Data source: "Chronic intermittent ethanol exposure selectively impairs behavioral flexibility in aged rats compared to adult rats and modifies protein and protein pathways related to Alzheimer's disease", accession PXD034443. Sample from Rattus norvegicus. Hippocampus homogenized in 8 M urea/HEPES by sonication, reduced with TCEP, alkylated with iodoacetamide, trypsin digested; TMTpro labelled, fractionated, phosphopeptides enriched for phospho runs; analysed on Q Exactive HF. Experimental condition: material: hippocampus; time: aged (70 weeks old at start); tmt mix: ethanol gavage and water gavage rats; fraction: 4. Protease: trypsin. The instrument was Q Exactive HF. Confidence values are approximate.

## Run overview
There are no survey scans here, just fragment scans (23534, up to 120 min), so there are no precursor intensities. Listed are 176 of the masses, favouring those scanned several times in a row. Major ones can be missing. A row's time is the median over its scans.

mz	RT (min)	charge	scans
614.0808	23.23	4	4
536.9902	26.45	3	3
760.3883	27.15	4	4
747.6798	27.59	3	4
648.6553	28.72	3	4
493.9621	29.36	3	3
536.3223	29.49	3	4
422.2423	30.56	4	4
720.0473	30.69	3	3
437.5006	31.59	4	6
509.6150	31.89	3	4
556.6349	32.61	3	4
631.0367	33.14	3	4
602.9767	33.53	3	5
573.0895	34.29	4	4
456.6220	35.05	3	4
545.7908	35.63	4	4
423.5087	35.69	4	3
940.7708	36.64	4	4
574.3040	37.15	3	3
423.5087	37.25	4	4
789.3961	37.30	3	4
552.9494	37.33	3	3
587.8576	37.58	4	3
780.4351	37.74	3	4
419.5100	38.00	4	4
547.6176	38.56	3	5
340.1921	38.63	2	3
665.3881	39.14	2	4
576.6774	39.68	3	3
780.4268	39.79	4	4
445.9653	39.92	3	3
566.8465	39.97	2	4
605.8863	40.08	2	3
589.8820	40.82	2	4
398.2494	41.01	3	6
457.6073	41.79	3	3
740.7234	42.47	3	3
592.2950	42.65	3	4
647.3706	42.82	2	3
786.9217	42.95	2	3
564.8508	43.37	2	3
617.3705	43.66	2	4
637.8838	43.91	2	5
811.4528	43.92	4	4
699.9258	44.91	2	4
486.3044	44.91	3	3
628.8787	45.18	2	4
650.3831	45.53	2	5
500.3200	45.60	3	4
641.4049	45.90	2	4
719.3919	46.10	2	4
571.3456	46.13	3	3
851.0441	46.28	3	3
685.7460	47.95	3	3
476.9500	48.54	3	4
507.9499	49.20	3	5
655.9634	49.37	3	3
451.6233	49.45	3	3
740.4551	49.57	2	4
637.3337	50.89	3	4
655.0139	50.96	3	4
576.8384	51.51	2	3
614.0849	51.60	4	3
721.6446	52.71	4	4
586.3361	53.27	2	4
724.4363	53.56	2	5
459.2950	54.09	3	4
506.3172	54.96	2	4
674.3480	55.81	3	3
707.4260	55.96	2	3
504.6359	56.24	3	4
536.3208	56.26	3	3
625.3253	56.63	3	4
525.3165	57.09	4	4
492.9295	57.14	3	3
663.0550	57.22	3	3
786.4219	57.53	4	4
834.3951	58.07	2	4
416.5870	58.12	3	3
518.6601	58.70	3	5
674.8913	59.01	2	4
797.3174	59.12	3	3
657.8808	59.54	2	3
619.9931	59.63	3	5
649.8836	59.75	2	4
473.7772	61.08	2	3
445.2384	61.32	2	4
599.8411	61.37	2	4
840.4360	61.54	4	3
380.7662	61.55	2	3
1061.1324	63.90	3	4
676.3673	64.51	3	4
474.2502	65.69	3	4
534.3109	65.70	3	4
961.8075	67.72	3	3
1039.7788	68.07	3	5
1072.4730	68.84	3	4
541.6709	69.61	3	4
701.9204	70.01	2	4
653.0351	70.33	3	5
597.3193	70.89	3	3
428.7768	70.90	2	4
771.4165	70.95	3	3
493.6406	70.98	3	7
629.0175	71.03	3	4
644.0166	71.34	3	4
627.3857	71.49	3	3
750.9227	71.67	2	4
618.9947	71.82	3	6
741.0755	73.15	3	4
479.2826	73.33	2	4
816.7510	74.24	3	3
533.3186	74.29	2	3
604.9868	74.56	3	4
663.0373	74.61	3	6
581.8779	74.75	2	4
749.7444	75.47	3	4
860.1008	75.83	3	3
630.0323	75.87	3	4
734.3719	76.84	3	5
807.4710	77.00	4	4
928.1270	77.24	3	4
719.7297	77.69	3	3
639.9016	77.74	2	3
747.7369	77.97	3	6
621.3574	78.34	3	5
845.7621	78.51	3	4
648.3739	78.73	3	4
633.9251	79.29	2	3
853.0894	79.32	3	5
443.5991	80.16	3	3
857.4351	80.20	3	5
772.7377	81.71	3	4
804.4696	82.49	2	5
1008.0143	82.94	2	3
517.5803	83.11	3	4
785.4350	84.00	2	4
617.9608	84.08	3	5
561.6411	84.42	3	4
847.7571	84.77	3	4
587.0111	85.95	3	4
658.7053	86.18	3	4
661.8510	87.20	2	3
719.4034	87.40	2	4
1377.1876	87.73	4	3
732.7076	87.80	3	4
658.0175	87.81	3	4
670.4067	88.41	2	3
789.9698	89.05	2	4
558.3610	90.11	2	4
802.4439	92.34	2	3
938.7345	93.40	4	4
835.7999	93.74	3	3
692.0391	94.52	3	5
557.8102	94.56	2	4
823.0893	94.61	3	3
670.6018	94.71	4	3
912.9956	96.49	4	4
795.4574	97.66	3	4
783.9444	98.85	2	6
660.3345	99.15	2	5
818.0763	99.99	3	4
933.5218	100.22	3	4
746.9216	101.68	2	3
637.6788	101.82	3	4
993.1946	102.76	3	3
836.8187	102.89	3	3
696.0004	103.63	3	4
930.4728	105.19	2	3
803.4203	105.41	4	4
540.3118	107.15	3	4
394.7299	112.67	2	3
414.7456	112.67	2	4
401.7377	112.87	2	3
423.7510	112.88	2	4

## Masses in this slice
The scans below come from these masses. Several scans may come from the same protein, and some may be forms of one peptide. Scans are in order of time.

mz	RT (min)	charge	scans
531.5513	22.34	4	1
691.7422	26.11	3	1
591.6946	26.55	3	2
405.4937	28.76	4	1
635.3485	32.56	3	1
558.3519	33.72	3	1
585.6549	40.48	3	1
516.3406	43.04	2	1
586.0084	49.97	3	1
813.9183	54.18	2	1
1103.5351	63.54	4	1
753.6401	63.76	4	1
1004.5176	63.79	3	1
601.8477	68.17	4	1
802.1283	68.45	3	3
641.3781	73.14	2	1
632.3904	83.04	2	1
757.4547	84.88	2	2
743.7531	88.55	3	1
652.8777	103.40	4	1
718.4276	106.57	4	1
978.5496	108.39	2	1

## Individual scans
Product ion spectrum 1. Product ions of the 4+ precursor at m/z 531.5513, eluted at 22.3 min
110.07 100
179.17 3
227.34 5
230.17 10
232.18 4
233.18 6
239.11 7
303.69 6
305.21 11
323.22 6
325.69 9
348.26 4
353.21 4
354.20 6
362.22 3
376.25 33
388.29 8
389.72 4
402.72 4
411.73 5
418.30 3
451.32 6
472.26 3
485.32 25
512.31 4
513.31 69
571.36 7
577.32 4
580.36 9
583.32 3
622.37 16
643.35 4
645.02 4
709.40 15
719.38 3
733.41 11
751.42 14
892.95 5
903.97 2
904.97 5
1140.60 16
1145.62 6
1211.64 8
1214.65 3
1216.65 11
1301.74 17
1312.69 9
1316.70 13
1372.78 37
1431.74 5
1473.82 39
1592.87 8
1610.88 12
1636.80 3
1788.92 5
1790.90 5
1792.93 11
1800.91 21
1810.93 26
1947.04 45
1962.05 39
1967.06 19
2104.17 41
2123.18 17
Ranking: {"[+304.2071]-AHHTAC[+57.0215]K[+304.2071]EEK[+304.2071]": "99%"}
Protein: Protein kinase C and casein kinase substrate in neurons 2 protein (Pacsin2, Q9QY17)
Annotated peaks: immonium H at 110.07, b2 at 513.31, y7 at 1473.82, y6 at 1372.78, b1 at 376.25, a2 at 485.32, precursor at 2123.18, y5 at 1301.74, a3 at 622.37, y3 at 709.40, b4 at 751.42, y8 at 1610.88, b4-H2O at 733.41, whole tag at 305.21, b3++ at 325.69, y2 at 580.36, y8-H2O at 1592.87, int HT at 239.11, y4++ at 571.36, y1 at 451.32, b5++ at 411.73, b5-H2O++ at 402.72, a1 at 348.26, b7+++ at 472.26, y9+++ at 583.32

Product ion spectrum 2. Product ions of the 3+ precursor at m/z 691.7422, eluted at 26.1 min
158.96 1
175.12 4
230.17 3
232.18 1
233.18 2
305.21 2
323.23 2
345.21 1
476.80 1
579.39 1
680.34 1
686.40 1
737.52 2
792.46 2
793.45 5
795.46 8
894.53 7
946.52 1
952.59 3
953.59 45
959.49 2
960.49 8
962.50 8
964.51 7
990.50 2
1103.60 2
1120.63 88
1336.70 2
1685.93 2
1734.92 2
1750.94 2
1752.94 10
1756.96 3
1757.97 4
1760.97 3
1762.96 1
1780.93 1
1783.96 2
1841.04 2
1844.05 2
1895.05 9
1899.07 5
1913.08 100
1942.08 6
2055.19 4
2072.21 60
Ranking: {"[+304.2071]-K[+304.2071]TDPETGK[+304.2071]ER": "90%"}
Protein: Glycerol-3-phosphate dehydrogenase, mitochondrial (Gpd2, P35571)
Annotated peaks: y7 at 1120.63, b3 at 953.59, y5 at 894.53, y1 at 175.12, y7-NH3 at 1103.60, y9 at 1336.70, b1 at 737.52, whole tag at 305.21, int PETGK[+304.2071]E at 946.52

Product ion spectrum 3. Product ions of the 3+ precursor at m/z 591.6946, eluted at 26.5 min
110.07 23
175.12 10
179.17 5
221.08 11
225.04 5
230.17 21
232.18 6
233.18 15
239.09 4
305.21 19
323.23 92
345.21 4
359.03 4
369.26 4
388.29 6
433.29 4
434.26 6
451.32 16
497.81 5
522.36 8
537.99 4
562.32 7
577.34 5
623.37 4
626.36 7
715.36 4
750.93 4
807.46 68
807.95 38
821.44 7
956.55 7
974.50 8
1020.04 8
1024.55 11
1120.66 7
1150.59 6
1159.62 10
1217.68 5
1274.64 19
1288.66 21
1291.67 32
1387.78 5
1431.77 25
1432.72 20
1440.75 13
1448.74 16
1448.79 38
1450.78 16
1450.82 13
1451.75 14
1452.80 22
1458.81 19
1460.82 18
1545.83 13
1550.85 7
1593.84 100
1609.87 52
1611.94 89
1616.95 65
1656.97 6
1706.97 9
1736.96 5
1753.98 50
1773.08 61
Ranking: {"[+304.2071]-K[+304.2071]QEEQAK[+304.2071]": "90%"}
Protein: UPF2, regulator of nonsense mediated mRNA decay (Upf2, A0ABK0L3P4)
Annotated peaks: precursor at 1773.08, whole tag at 305.21, y1 at 451.32, y2 at 522.36, b5++ at 626.36, b3++ at 497.81, b1++ at 369.26, b2++ at 433.29

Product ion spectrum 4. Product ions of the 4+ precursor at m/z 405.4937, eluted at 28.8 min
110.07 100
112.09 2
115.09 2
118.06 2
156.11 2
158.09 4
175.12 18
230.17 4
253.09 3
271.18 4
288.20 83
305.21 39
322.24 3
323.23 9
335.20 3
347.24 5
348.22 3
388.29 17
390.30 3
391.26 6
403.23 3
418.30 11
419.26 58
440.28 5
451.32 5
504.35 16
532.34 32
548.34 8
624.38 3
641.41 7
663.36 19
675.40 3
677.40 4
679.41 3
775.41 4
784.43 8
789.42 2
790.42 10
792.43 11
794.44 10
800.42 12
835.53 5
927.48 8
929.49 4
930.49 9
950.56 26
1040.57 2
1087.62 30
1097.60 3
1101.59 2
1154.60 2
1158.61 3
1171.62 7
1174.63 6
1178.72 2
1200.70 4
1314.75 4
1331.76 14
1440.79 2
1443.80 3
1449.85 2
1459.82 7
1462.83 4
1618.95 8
Ranking: {"[+304.2071]-NLHDK[+304.2071]DLR": "99%"}
Protein: Endophilin-A1 (Sh3gl2, O35179)
Annotated peaks: immonium H at 110.07, y2 at 288.20, b1 at 419.26, whole tag at 305.21, b2 at 532.34, y6 at 1087.62, y5 at 950.56, int DK[+304.2071]D at 663.36, y1 at 175.12, a2 at 504.35, b6 at 1331.76, int HDK[+304.2071]D at 800.42, b4 at 784.43, precursor at 1618.95, int DK[+304.2071] at 548.34, a3 at 641.41, a1 at 391.26, y4 at 835.53, y7 at 1200.70, y1-NH3 at 158.09, y2-NH3 at 271.18, int HD at 253.09, y3 at 403.23, b3++ at 335.20, immonium R-NH3 at 112.09

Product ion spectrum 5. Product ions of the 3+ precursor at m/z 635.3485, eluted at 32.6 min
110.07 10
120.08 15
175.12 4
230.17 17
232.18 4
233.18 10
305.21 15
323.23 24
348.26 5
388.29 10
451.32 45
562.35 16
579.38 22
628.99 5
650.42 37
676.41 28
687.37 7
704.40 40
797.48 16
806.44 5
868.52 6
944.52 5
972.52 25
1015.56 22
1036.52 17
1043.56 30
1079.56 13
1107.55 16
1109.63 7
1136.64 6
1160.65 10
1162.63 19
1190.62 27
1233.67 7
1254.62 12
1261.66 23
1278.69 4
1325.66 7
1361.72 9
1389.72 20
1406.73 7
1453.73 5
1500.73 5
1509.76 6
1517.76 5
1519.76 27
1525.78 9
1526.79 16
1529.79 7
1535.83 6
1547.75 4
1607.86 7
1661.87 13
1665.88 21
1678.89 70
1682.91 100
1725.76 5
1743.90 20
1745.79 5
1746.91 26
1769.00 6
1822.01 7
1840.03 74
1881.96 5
Ranking: {"[+304.2071]-RQDM[+15.9949]ANAFAQK[+304.2071]": "99%"}
Protein: Engulfment and cell motility 2 (Elmo2, A0A8I6G6K9)
Annotated peaks: y1 at 451.32, b3 at 704.40, y3 at 650.42, b7-CH4SO at 1043.56, a3 at 676.41, b8-CH4SO at 1190.62, b6-CH4SO at 972.52, b9-CH4SO at 1261.66, y2 at 579.38, b10-CH4SO at 1389.72, b6 at 1036.52, b7 at 1107.55, y4 at 797.48, y2-NH3 at 562.35, whole tag at 305.21, immonium F at 120.08, a7 at 1079.56, b8 at 1254.62, b9 at 1325.66, b3-NH3 at 687.37, y5 at 868.52, y8-CH4SO at 1136.64

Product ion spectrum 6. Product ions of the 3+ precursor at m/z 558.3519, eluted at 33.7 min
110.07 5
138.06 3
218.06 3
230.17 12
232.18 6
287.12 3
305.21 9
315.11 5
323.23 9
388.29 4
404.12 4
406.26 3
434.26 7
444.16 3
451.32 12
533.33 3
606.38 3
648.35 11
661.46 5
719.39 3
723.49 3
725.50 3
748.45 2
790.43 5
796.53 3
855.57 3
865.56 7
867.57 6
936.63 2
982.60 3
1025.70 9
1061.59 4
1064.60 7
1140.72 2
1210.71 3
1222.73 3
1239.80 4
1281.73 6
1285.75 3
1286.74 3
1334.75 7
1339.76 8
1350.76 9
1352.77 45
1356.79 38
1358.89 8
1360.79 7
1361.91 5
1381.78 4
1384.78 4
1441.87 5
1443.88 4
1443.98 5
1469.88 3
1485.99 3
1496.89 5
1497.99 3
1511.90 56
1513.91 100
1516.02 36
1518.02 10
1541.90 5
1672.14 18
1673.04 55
Ranking: {"[+304.2071]-EVDAAK[+304.2071]K[+304.2071]": "90%"}
Protein: Protein kinase C and casein kinase substrate in neurons 2 protein (Pacsin2, Q9QY17)
Annotated peaks: precursor at 1673.04, y1 at 451.32, b3 at 648.35, y4 at 1025.70, whole tag at 305.21, b1 at 434.26, b5 at 790.43, y6 at 1239.80, b2 at 533.33, b4 at 719.39, b6 at 1222.73, a1 at 406.26, y5 at 1140.72

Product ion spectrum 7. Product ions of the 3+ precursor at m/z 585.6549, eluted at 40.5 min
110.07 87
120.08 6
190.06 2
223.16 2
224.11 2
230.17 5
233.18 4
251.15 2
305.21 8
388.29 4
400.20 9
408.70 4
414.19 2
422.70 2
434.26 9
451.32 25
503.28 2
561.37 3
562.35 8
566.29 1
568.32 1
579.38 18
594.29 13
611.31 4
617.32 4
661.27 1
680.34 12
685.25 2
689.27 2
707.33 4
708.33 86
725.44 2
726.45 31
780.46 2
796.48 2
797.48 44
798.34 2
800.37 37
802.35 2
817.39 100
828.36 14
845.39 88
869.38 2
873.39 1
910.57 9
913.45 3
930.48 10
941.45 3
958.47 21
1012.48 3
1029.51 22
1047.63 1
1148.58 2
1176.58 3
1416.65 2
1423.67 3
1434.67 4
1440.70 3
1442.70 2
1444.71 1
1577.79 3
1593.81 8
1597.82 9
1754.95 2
Ranking: {"[+304.2071]-EC[+57.0215]NHLAFQK[+304.2071]": "99%"}
Protein: ATP-dependent (S)-NAD(P)H-hydrate dehydratase (Naxd, D4AAT7)
Annotated peaks: a4 at 817.39, b4 at 845.39, immonium H at 110.07, b3 at 708.33, y4 at 797.48, y3 at 726.45, y1 at 451.32, b6 at 1029.51, b5 at 958.47, y2 at 579.38, b4-NH3 at 828.36, b2 at 594.29, a3 at 680.34, a5 at 930.48, b1 at 434.26, y5 at 910.57, y2-NH3 at 562.35, whole tag at 305.21, immonium F at 120.08, b7 at 1176.58, y2-H2O at 561.37, b5-NH3 at 941.45, b6-NH3 at 1012.48, int HL at 251.15, precursor at 1754.95, int HL-CO at 223.16, y4-NH3 at 780.46, a7 at 1148.58, b4-H2O++ at 414.19, y6 at 1047.63, a2 at 566.29

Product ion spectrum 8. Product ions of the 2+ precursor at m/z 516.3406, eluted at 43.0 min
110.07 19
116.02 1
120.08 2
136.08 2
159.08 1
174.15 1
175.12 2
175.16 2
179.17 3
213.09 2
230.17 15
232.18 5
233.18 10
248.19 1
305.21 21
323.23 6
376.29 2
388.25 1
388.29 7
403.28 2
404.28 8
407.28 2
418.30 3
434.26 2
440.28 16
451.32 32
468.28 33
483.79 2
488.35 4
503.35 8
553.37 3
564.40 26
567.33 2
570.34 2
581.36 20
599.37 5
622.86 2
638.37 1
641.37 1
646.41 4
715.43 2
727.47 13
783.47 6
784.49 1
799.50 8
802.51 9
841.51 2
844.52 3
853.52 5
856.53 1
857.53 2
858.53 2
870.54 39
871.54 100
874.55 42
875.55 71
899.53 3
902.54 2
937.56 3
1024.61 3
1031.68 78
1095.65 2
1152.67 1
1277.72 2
Ranking: no confident match

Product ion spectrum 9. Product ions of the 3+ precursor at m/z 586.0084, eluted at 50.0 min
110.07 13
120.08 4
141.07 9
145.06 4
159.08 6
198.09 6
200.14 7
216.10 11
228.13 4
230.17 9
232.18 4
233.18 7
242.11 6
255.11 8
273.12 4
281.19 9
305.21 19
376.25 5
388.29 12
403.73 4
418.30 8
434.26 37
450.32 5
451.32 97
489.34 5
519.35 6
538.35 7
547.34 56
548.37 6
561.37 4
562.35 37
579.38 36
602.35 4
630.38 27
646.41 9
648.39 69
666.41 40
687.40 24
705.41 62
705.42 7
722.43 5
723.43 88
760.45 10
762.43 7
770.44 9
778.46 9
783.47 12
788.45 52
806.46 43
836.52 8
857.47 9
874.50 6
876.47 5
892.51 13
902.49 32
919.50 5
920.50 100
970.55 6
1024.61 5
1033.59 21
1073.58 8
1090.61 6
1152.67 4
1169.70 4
Ranking: {"[+304.2071]-ELTGTNLGSQK[+304.2071]": "99%"}
Protein: GPRIN family member 3 (Gprin3, A0ABK0LZG4)
Annotated peaks: b6 at 920.50, y1 at 451.32, y4 at 723.43, b3 at 648.39, b4 at 705.41, b2 at 547.34, b5-H2O at 788.45, b5 at 806.46, y3 at 666.41, y2-NH3 at 562.35, b1 at 434.26, y2 at 579.38, b6-H2O at 902.49, b3-H2O at 630.38, b4-H2O at 687.40, b7 at 1033.59, whole tag at 305.21, a6 at 892.51, int TN at 216.10, a5 at 778.46, int TG-H2O at 141.07, int GTN-H2O at 255.11, y5 at 836.52, b8-NH3 at 1073.58, y4-H2O at 705.42, int NL-CO at 200.14, int TN-H2O at 198.09, int TG at 159.08, a2 at 519.35, b8 at 1090.61, int GTN at 273.12, int NL at 228.13, y2-H2O at 561.37, int GS at 145.06

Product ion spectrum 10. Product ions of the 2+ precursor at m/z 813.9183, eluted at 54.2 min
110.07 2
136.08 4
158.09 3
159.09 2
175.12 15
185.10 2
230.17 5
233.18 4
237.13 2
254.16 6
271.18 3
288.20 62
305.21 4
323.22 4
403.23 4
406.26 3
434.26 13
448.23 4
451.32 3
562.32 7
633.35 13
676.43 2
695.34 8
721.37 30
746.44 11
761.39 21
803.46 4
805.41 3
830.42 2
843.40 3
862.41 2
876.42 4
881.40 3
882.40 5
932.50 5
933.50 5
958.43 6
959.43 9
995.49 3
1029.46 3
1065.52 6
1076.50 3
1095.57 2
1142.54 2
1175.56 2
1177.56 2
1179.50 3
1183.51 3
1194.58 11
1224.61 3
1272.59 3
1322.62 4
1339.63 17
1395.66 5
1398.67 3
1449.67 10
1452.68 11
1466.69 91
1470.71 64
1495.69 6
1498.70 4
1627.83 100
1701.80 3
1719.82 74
Ranking: {"[+304.2071]-EQAIGEYEDLR": "99%"}
Protein: Shootin-1 (Shtn1, A0MZ67)
Annotated peaks: y2 at 288.20, b9 at 1339.63, y1 at 175.12, b3 at 633.35, b1 at 434.26, b4 at 746.44, y5 at 695.34, b2 at 562.32, y9 at 1065.52, b6 13C at 933.50, b6 at 932.50, y3 at 403.23, b5 at 803.46, immonium Y at 136.08, whole tag at 305.21, y2-NH3 at 271.18, y7 at 881.40, y1-NH3 at 158.09, a1 at 406.26, b8 at 1224.61, b7 at 1095.57, y10-H2O at 1175.56

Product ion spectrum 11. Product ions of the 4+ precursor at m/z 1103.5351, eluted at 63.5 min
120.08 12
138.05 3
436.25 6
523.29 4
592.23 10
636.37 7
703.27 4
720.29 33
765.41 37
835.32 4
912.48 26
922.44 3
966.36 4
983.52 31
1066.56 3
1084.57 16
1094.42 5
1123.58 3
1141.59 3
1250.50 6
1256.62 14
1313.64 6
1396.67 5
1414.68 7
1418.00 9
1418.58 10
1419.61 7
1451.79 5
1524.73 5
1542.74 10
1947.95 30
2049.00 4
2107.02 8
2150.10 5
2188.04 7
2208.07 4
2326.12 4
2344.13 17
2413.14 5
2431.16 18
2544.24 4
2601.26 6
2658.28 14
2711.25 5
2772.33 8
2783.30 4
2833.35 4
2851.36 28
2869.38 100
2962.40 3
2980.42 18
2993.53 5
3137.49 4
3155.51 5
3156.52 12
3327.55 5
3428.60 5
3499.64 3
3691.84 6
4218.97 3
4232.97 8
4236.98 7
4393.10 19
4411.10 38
Ranking: {"[+304.2071]-MSLEFATGDGTQPNGGLSHTGTPK[+304.2071]PAGVQMDQPC[+57.0215]C[+57.0215]R": "99%"}
Protein: Endophilin-A1 (Sh3gl2, O35179)
Annotated peaks: y24 at 2869.38, precursor at 4411.10, b4 at 765.41, y5 at 720.29, b6 at 983.52, y14 at 1947.95, y24-H2O at 2851.36, b5 at 912.48, y25-NH3 at 2980.42, y19 at 2431.16, y18 at 2344.13, b7 at 1084.57, b9 at 1256.62, y22 at 2658.28, immonium F at 120.08, y27 13C at 3156.52, y4 at 592.23, b12 at 1542.74, y23 at 2772.33, b3 at 636.37, b35 at 4236.98, b11 at 1414.68, b19-NH3 at 2188.04, b31 at 3691.84, y10 at 1250.50, b1 at 436.25, y21 at 2601.26, b10 at 1313.64, y8 at 1094.42, b12-H2O at 1524.73, y29 at 3327.55, y30 at 3428.60, b24 at 2993.53, b11-H2O at 1396.67, y27 at 3155.51, y19-H2O at 2413.14, y5-NH3 at 703.27, b2 at 523.29, y18-H2O at 2326.12, y15 at 2049.00, y27-H2O at 3137.49, y7 at 966.36, y6 at 835.32, y20 at 2544.24, b8-H2O at 1123.58, b35-H2O at 4218.97, b7-H2O at 1066.56, b8 at 1141.59, y31 at 3499.64

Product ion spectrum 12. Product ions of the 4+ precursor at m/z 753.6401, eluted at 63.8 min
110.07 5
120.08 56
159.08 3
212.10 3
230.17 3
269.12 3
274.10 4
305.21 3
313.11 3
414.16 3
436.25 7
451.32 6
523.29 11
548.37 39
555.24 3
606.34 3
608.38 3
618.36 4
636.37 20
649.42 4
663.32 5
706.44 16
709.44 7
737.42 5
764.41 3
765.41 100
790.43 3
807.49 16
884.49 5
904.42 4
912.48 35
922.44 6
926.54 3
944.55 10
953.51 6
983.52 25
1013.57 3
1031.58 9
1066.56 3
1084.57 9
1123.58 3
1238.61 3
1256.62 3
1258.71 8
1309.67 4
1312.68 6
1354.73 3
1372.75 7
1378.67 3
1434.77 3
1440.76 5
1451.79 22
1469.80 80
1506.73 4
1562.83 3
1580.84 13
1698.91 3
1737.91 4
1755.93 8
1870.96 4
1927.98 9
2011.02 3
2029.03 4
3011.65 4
Compared with scan 11, the neutral mass is about 1399.58 Da lighter. Shared peaks include that scan's b1, b2, b3, b4, b5, b6, b7 and b9. Shifted by that mass: that scan's y14 to 548.37 (y2 here), y15 to 649.42 (y3 here), y18 to 944.55 (y6 here), y19 to 1031.58 (y7 here), y22 to 1258.71 (y10 here).
Ranking: {"[+304.2071]-MSLEFATGDGTQPNGGLSHTGTPK[+304.2071]": "99%"}
Protein: Endophilin-A1 (Sh3gl2, O35179)
Annotated peaks: b4 at 765.41, y12 at 1469.80, immonium F at 120.08, y2 at 548.37, b5 at 912.48, b6 at 983.52, y12-H2O at 1451.79, b3 at 636.37, y4 at 706.44, y5 at 807.49, y13-NH3 at 1580.84, b2 at 523.29, y6 at 944.55, y17 at 1927.98, b7 at 1084.57, y7 at 1031.58, y15 at 1755.93, y10 at 1258.71, y11 at 1372.75, b1 at 436.25, y1 at 451.32, immonium H at 110.07, a4 at 737.42, a5 at 884.49, y18 at 2029.03, y16 at 1870.96, int TGD at 274.10, y15-H2O at 1737.91, y3 at 649.42, b3-H2O at 618.36, int PN at 212.10, b7-H2O at 1066.56, b9-H2O at 1238.61, y6-H2O at 926.54, int TG at 159.08, y13-H2O++ at 790.43, b9 at 1256.62, a3 at 608.38, y7-H2O at 1013.57, y14 at 1698.91, whole tag at 305.21, y18-H2O at 2011.02, b8-H2O at 1123.58, int PNG at 269.12, y11-H2O at 1354.73

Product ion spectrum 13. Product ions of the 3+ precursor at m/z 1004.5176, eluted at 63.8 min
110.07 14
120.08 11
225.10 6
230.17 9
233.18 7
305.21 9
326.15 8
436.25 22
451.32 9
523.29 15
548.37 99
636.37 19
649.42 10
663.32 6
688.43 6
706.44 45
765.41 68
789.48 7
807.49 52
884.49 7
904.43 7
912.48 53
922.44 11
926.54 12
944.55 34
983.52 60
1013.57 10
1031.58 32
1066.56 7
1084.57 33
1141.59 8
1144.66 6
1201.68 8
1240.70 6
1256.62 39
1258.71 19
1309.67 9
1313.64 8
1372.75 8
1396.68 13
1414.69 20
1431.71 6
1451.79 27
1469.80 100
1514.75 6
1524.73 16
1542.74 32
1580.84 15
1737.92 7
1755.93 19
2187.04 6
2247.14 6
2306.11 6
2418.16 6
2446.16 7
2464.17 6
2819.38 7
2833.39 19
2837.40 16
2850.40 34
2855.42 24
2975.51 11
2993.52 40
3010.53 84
The same neutral mass as scan 12, in a different charge state and at about the same time. Shared peaks include scan 12's y4, y5, y6, y7, y10, y11, y12 and y15.
Ranking: {"[+304.2071]-MSLEFATGDGTQPNGGLSHTGTPK[+304.2071]": "99%"}
Protein: Endophilin-A1 (Sh3gl2, O35179)
Annotated peaks: y12 at 1469.80, y2 at 548.37, b4 at 765.41, b6 at 983.52, b5 at 912.48, y5 at 807.49, y4 at 706.44, b9 at 1256.62, y6 at 944.55, b7 at 1084.57, b12 at 1542.74, y7 at 1031.58, y12-H2O at 1451.79, b1 at 436.25, b11 at 1414.69, y15 at 1755.93, y10 at 1258.71, b3 at 636.37, b12-H2O at 1524.73, y13-NH3 at 1580.84, b2 at 523.29, immonium H at 110.07, b11-H2O at 1396.68, y6-H2O at 926.54, immonium F at 120.08, y3 at 649.42, y7-H2O at 1013.57, whole tag at 305.21, y1 at 451.32, y9 at 1201.68, b10 at 1313.64, b8 at 1141.59, y11 at 1372.75, int SHT at 326.15, a5 at 884.49, b22-H2O at 2446.16, b7-H2O at 1066.56, y5-H2O at 789.48, y15-H2O at 1737.92, b22 at 2464.17, a12 at 1514.75, int SH at 225.10, b19-H2O at 2187.04, y8 at 1144.66, y10-H2O at 1240.70, b20 at 2306.11, y20 at 2247.14, y4-H2O at 688.43

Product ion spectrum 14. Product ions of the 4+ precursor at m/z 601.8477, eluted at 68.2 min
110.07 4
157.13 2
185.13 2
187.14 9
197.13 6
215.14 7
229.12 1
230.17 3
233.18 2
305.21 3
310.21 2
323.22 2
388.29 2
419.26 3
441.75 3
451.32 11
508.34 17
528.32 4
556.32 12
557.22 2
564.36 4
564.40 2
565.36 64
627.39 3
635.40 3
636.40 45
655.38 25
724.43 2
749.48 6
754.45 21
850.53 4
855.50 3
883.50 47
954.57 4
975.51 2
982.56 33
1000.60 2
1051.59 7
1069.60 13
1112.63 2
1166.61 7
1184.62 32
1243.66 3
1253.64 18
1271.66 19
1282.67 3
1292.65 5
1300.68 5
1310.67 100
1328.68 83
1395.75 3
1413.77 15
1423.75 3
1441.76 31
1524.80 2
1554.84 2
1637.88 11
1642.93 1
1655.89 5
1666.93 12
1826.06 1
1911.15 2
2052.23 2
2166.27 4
Ranking: {"[+304.2071]-NHVVEVSDSGLITIAGGK[+304.2071]": "99%"}
Protein: Glycerol-3-phosphate dehydrogenase, mitochondrial (Gpd2, P35571)
Annotated peaks: b10-H2O at 1310.67, b10 at 1328.68, y3 at 565.36, b5 at 883.50, y4 at 636.40, b6 at 982.56, b8 at 1184.62, b11 at 1441.76, b3 at 655.38, b4 at 754.45, b9 at 1271.66, b9-H2O at 1253.64, y2 at 508.34, a11 at 1413.77, b7 at 1069.60, b2 at 556.32, b13-H2O at 1637.88, y1 at 451.32, int IT-CO at 187.14, b7-H2O at 1051.59, b8-H2O at 1166.61, int IT at 215.14, int IT-H2O at 197.13, y5 at 749.48, b13 at 1655.89, a10 at 1300.68, a6 at 954.57, immonium H at 110.07, a2 at 528.32, y6 at 850.53, a3 at 627.39, b11-H2O at 1423.75, a5 at 855.50, b1 at 419.26, whole tag at 305.21, a9 at 1243.66, b12 at 1554.84, int IA-CO at 157.13, int IA at 185.13, int VE at 229.12

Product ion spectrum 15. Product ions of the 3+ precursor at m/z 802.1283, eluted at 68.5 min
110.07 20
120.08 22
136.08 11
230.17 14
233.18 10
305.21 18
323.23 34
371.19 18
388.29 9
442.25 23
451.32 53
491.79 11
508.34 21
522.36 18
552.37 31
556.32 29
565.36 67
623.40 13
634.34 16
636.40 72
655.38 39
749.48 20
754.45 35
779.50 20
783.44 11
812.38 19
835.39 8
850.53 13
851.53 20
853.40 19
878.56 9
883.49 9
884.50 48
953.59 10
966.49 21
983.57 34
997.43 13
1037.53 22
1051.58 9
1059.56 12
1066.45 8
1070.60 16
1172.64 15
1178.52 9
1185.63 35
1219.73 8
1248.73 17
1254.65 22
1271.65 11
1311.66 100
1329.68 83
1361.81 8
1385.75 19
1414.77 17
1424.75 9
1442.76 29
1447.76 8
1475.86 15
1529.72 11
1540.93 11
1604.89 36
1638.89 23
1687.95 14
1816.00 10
Same neutral mass as scan 14, at another charge and at about the same time. Shared peaks include scan 14's b5, b9, y1, y2, y3, y4, y5 and y6.
Ranking: {"[+304.2071]-NHVVEVSDSGLITIAGGK[+304.2071]": "99%"}
Protein: Glycerol-3-phosphate dehydrogenase, mitochondrial (Gpd2, P35571)
Annotated peaks: y4 at 636.40, y3 at 565.36, y1 at 451.32, b3 at 655.38, b4 at 754.45, b2 at 556.32, b5++ at 442.25, y2 at 508.34, y5 at 749.48, immonium H at 110.07, whole tag at 305.21, y6 at 850.53, b9 at 1271.65, b6++ at 491.79, b7-H2O at 1051.58, b5 at 883.49

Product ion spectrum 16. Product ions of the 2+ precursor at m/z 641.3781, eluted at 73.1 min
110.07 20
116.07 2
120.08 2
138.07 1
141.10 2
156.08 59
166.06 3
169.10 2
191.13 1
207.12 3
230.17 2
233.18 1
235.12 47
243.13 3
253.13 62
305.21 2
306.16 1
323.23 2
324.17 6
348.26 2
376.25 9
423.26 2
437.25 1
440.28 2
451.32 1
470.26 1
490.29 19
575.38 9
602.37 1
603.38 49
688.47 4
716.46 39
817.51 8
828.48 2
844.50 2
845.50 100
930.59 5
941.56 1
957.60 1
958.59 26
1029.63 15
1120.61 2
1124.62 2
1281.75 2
Ranking: {"[+304.2071]-ANLLEIAPH": "99%"}
Protein: Glycerol-3-phosphate dehydrogenase, mitochondrial (Gpd2, P35571)
Annotated peaks: b5 at 845.50, y2 at 253.13, y1 at 156.08, b3 at 603.38, y2-H2O at 235.12, b4 at 716.46, b6 at 958.59, immonium H at 110.07, b2 at 490.29, b7 at 1029.63, b1 at 376.25, a3 at 575.38, a5 at 817.51, y3 at 324.17, a6 at 930.59, a4 at 688.47, int LE at 243.13, precursor at 1281.75, b5-NH3 at 828.48, whole tag at 305.21, a1 at 348.26, int AP-CO at 141.10, int AP at 169.10, y3-H2O at 306.16, y4 at 437.25, b6-NH3 at 941.56, y1-H2O at 138.07, int NLLE at 470.26

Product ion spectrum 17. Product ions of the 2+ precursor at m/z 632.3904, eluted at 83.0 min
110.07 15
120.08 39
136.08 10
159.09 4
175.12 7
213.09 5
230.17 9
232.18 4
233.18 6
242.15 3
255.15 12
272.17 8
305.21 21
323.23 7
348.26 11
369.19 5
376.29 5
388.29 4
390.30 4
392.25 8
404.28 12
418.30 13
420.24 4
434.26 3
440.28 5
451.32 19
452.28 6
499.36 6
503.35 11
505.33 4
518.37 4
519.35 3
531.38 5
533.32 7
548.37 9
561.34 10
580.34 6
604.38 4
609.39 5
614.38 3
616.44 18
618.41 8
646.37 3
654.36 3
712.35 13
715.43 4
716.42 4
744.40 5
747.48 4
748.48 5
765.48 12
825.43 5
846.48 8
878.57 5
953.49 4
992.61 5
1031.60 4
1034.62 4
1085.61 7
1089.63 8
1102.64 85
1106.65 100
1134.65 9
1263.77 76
Ranking: {"[+304.2071]-LSLFLNPR": "99%"}
Protein: Myeloid differentiation primary response protein MyD88 (Myd88, Q6Y1S1)
Annotated peaks: precursor at 1263.77, immonium F at 120.08, whole tag at 305.21, b1 at 418.30, y2-NH3 at 255.15, b4 at 765.48, y7 at 846.48, y2 at 272.17, b3 at 618.41, y1 at 175.12, b5 at 878.57, b6 at 992.61, y3-NH3 at 369.19, b4-H2O at 747.48, a1 at 390.30, b2 at 505.33, y5 at 646.37

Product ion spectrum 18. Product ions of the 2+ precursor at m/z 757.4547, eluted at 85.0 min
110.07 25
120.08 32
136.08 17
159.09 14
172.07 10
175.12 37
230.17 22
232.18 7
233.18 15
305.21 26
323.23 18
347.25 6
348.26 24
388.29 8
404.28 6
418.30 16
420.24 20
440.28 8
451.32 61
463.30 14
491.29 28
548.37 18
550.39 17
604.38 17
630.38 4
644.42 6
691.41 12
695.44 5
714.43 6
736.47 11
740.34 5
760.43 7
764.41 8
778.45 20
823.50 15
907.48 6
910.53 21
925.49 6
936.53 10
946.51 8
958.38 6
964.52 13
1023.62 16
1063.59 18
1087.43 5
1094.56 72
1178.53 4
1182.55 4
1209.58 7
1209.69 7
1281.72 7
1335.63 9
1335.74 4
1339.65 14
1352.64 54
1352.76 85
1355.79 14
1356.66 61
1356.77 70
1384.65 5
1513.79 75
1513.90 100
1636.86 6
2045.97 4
Ranking: {"[+304.2071]-WLSSWVK[+304.2071]": "99%"}
Protein: Slit homolog 1 protein (Slit1, O88279)
Annotated peaks: precursor at 1513.90, y1 at 451.32, b1 at 491.29, whole tag at 305.21, y5 at 910.53, b4 at 778.45, b6 at 1063.59, b2 at 604.38, y2 at 550.39, y6 at 1023.62, y4 at 823.50, immonium W at 159.09, a1 at 463.30, b5 at 964.52, b3 at 691.41, y3 at 736.47, a5 at 936.53, b5-H2O at 946.51, b4-H2O at 760.43

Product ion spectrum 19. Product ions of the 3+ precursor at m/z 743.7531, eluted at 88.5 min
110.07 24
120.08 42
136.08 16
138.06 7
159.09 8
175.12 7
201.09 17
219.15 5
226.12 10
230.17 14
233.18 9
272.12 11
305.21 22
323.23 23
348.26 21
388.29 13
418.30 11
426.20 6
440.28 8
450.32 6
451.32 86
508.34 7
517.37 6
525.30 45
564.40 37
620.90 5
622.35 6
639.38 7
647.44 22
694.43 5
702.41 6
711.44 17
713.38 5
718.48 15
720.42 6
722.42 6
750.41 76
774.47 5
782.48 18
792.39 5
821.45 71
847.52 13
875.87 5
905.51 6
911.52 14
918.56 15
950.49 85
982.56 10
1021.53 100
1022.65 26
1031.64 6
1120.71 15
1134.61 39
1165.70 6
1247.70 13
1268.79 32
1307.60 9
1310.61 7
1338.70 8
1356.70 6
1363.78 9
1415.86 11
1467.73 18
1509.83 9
Ranking: {"[+304.2071]-GYPQAEALLAEAM[+15.9949]LK[+304.2071]": "99%"}
Protein: Endophilin-A1 (Sh3gl2, O35179)
Annotated peaks: b7 at 1021.53, y1 at 451.32, b6 at 950.49, b4 at 750.41, b5 at 821.45, b2 at 525.30, b8 at 1134.61, y2 at 564.40, y3-CH4SO at 647.44, whole tag at 305.21, y4 at 782.48, int AE at 201.09, y3 at 711.44, immonium Y at 136.08, y4-CH4SO at 718.48, y6-CH4SO at 918.56, y5 at 911.52, b9 at 1247.70, y5-CH4SO at 847.52, int AEA at 272.12, y6 at 982.56, int PQ at 226.12, b3 at 622.35, a4 at 722.42, int PQAE at 426.20, y7-CH4SO at 1031.64

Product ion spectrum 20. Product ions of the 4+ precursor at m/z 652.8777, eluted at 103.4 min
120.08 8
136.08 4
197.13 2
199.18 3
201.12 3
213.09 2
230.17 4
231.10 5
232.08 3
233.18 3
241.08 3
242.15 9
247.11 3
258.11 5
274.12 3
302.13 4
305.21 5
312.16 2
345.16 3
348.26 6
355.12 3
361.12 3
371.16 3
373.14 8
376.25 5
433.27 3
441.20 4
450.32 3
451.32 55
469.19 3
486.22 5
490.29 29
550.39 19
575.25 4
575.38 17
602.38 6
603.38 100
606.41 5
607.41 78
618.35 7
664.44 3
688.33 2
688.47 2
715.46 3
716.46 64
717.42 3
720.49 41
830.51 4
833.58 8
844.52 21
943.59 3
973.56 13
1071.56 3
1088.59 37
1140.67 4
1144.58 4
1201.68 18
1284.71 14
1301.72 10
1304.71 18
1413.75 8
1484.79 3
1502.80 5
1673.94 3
Ranking: {"[+304.2071]-AGGILQEDITEAC[+57.0215]LILGVK[+304.2071]": "99%"}
Protein: Alpha-aminoadipic semialdehyde synthase, mitochondrial (Aass, A2VCW9)
Annotated peaks: b4 at 603.38, y3 at 607.41, b5 at 716.46, y1 at 451.32, y4 at 720.49, b8 at 1088.59, b3 at 490.29, b6 at 844.52, y2 at 550.39, b9 at 1201.68, a4 at 575.38, b10-H2O at 1284.71, b7 at 973.56, int LQ at 242.15, y5 at 833.58, b11-H2O at 1413.75, int QED at 373.14, a1 at 348.26, b12 at 1502.80, int QE at 258.11, whole tag at 305.21, b1 at 376.25, int LQED at 486.22, int TE at 231.10, int TEA at 302.13, b8-NH3 at 1071.56, int AC[+57.0215]L at 345.16, int QED-H2O at 355.12, int C[+57.0215]L at 274.12, int AC[+57.0215] at 232.08, b2 at 433.27, int EAC[+57.0215] at 361.12, b12-H2O at 1484.79, int TE-H2O at 213.09, a5 at 688.47

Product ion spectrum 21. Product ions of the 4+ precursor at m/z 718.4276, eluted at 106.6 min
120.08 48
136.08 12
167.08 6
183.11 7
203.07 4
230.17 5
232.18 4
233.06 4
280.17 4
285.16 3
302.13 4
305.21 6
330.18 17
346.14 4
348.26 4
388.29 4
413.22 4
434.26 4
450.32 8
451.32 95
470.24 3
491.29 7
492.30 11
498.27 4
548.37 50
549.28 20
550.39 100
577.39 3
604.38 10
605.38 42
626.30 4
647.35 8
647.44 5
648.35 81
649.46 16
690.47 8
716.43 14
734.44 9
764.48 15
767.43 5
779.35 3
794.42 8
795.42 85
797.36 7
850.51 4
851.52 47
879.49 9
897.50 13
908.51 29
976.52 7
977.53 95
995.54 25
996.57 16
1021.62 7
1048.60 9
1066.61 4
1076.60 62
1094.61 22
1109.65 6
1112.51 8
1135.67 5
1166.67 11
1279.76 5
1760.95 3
Ranking: {"[+304.2071]-TQLSYVLGIVFSEQIAGIVPK[+304.2071]": "90%"}
Protein: Ubiquinone biosynthesis O-methyltransferase, mitochondrial (Coq3, Q63159)
Annotated peaks: y1 at 451.32, y2 at 548.37, immonium F at 120.08, b6 at 996.57, b4-H2O at 716.43, b5 at 897.50, immonium Y at 136.08, b8 at 1166.67, b4 at 734.44, b5-H2O at 879.49, whole tag at 305.21, b7 at 1109.65, b9 at 1279.76, y3 at 647.44

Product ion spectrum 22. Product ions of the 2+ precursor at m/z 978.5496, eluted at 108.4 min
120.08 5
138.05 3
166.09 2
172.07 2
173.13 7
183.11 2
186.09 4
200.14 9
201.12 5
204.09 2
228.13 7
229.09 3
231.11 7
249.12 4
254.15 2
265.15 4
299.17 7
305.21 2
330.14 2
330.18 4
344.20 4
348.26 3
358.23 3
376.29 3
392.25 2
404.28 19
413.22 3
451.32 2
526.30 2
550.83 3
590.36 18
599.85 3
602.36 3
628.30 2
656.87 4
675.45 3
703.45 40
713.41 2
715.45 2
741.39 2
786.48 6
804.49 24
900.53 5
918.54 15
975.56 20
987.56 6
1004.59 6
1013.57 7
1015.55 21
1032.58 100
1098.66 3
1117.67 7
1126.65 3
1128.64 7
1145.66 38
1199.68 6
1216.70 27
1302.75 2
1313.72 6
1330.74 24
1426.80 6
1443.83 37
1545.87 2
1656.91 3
Ranking: {"[+304.2071]-VWITNGGLANIFTVF": "99%"}
Protein: Complex I assembly factor ACAD9, mitochondrial (Acad9, B1WC61)
Annotated peaks: b7 at 1032.58, b3 at 703.45, b8 at 1145.66, b11 at 1443.83, b9 at 1216.70, b10 at 1330.74, b4 at 804.49, b7-NH3 at 1015.55, b6 at 975.56, b1 at 404.28, b2 at 590.36, b5 at 918.54, int NI-CO at 200.14, a8 at 1117.67, int NI at 228.13, int TV-CO at 173.13, int FT-H2O at 231.11, b8-NH3 at 1128.64, int LAN at 299.17, b4-H2O at 786.48, b11-NH3 at 1426.80, b9-NH3 at 1199.68, b10-NH3 at 1313.72, a7 at 1004.59, b5-H2O at 900.53, immonium F at 120.08, int TV at 201.12, int AN at 186.09, y2 at 265.15, int FT at 249.12, a3 at 675.45, int NGG at 229.09, a1 at 376.29, a10 at 1302.75, int TNGG at 330.14, int TV-H2O at 183.11, int NG at 172.07, y1 at 166.09, whole tag at 305.21

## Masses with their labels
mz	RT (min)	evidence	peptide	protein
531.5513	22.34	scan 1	[+304.2071]-AHHTAC[+57.0215]K[+304.2071]EEK[+304.2071]	Pacsin2
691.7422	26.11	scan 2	[+304.2071]-K[+304.2071]TDPETGK[+304.2071]ER	Gpd2
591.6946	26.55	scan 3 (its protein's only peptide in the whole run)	[+304.2071]-K[+304.2071]QEEQAK[+304.2071]	Upf2 (rests on one peptide)
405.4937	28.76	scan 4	[+304.2071]-NLHDK[+304.2071]DLR	Sh3gl2
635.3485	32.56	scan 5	[+304.2071]-RQDM[+15.9949]ANAFAQK[+304.2071]	Elmo2
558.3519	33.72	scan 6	[+304.2071]-EVDAAK[+304.2071]K[+304.2071]	Pacsin2
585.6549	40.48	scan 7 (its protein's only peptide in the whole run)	[+304.2071]-EC[+57.0215]NHLAFQK[+304.2071]	Naxd (rests on one peptide)
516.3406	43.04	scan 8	unassigned	-
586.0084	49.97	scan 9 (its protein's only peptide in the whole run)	[+304.2071]-ELTGTNLGSQK[+304.2071]	Gprin3 (rests on one peptide)
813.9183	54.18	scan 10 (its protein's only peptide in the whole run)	[+304.2071]-EQAIGEYEDLR	Shtn1 (rests on one peptide)
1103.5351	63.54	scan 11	[+304.2071]-MSLEFATGDGTQPNGGLSHTGTPK[+304.2071]PAGVQMDQPC[+57.0215]C[+57.0215]R	Sh3gl2
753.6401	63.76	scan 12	[+304.2071]-MSLEFATGDGTQPNGGLSHTGTPK[+304.2071]	Sh3gl2
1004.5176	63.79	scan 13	[+304.2071]-MSLEFATGDGTQPNGGLSHTGTPK[+304.2071]	Sh3gl2
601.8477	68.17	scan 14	[+304.2071]-NHVVEVSDSGLITIAGGK[+304.2071]	Gpd2
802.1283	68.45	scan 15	[+304.2071]-NHVVEVSDSGLITIAGGK[+304.2071]	Gpd2
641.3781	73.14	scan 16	[+304.2071]-ANLLEIAPH	Gpd2
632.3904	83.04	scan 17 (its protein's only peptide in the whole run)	[+304.2071]-LSLFLNPR	Myd88 (rests on one peptide)
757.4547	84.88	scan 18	[+304.2071]-WLSSWVK[+304.2071]	Slit1
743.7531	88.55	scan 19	[+304.2071]-GYPQAEALLAEAM[+15.9949]LK[+304.2071]	Sh3gl2
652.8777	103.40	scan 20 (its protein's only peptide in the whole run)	[+304.2071]-AGGILQEDITEAC[+57.0215]LILGVK[+304.2071]	Aass (rests on one peptide)
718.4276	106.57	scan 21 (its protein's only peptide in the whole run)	[+304.2071]-TQLSYVLGIVFSEQIAGIVPK[+304.2071]	Coq3 (rests on one peptide)
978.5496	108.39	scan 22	[+304.2071]-VWITNGGLANIFTVF	Acad9

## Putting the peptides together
- Scans 1 and 6: 2 peptides of Protein kinase C and casein kinase substrate in neurons 2 protein (Pacsin2, Q9QY17). These scans cover residues 151-167 of its 488 residues.
- Scans 2, 14, 15 and 16: 3 peptides of Glycerol-3-phosphate dehydrogenase, mitochondrial (Gpd2, P35571). These scans cover residues 145-153, 255-264 and 419-436 of its 727 residues.
- Scans 4, 11, 12, 13 and 19: 4 peptides of Endophilin-A1 (Sh3gl2, O35179). These scans cover residues 85-99, 145-152 and 261-296 of its 352 residues.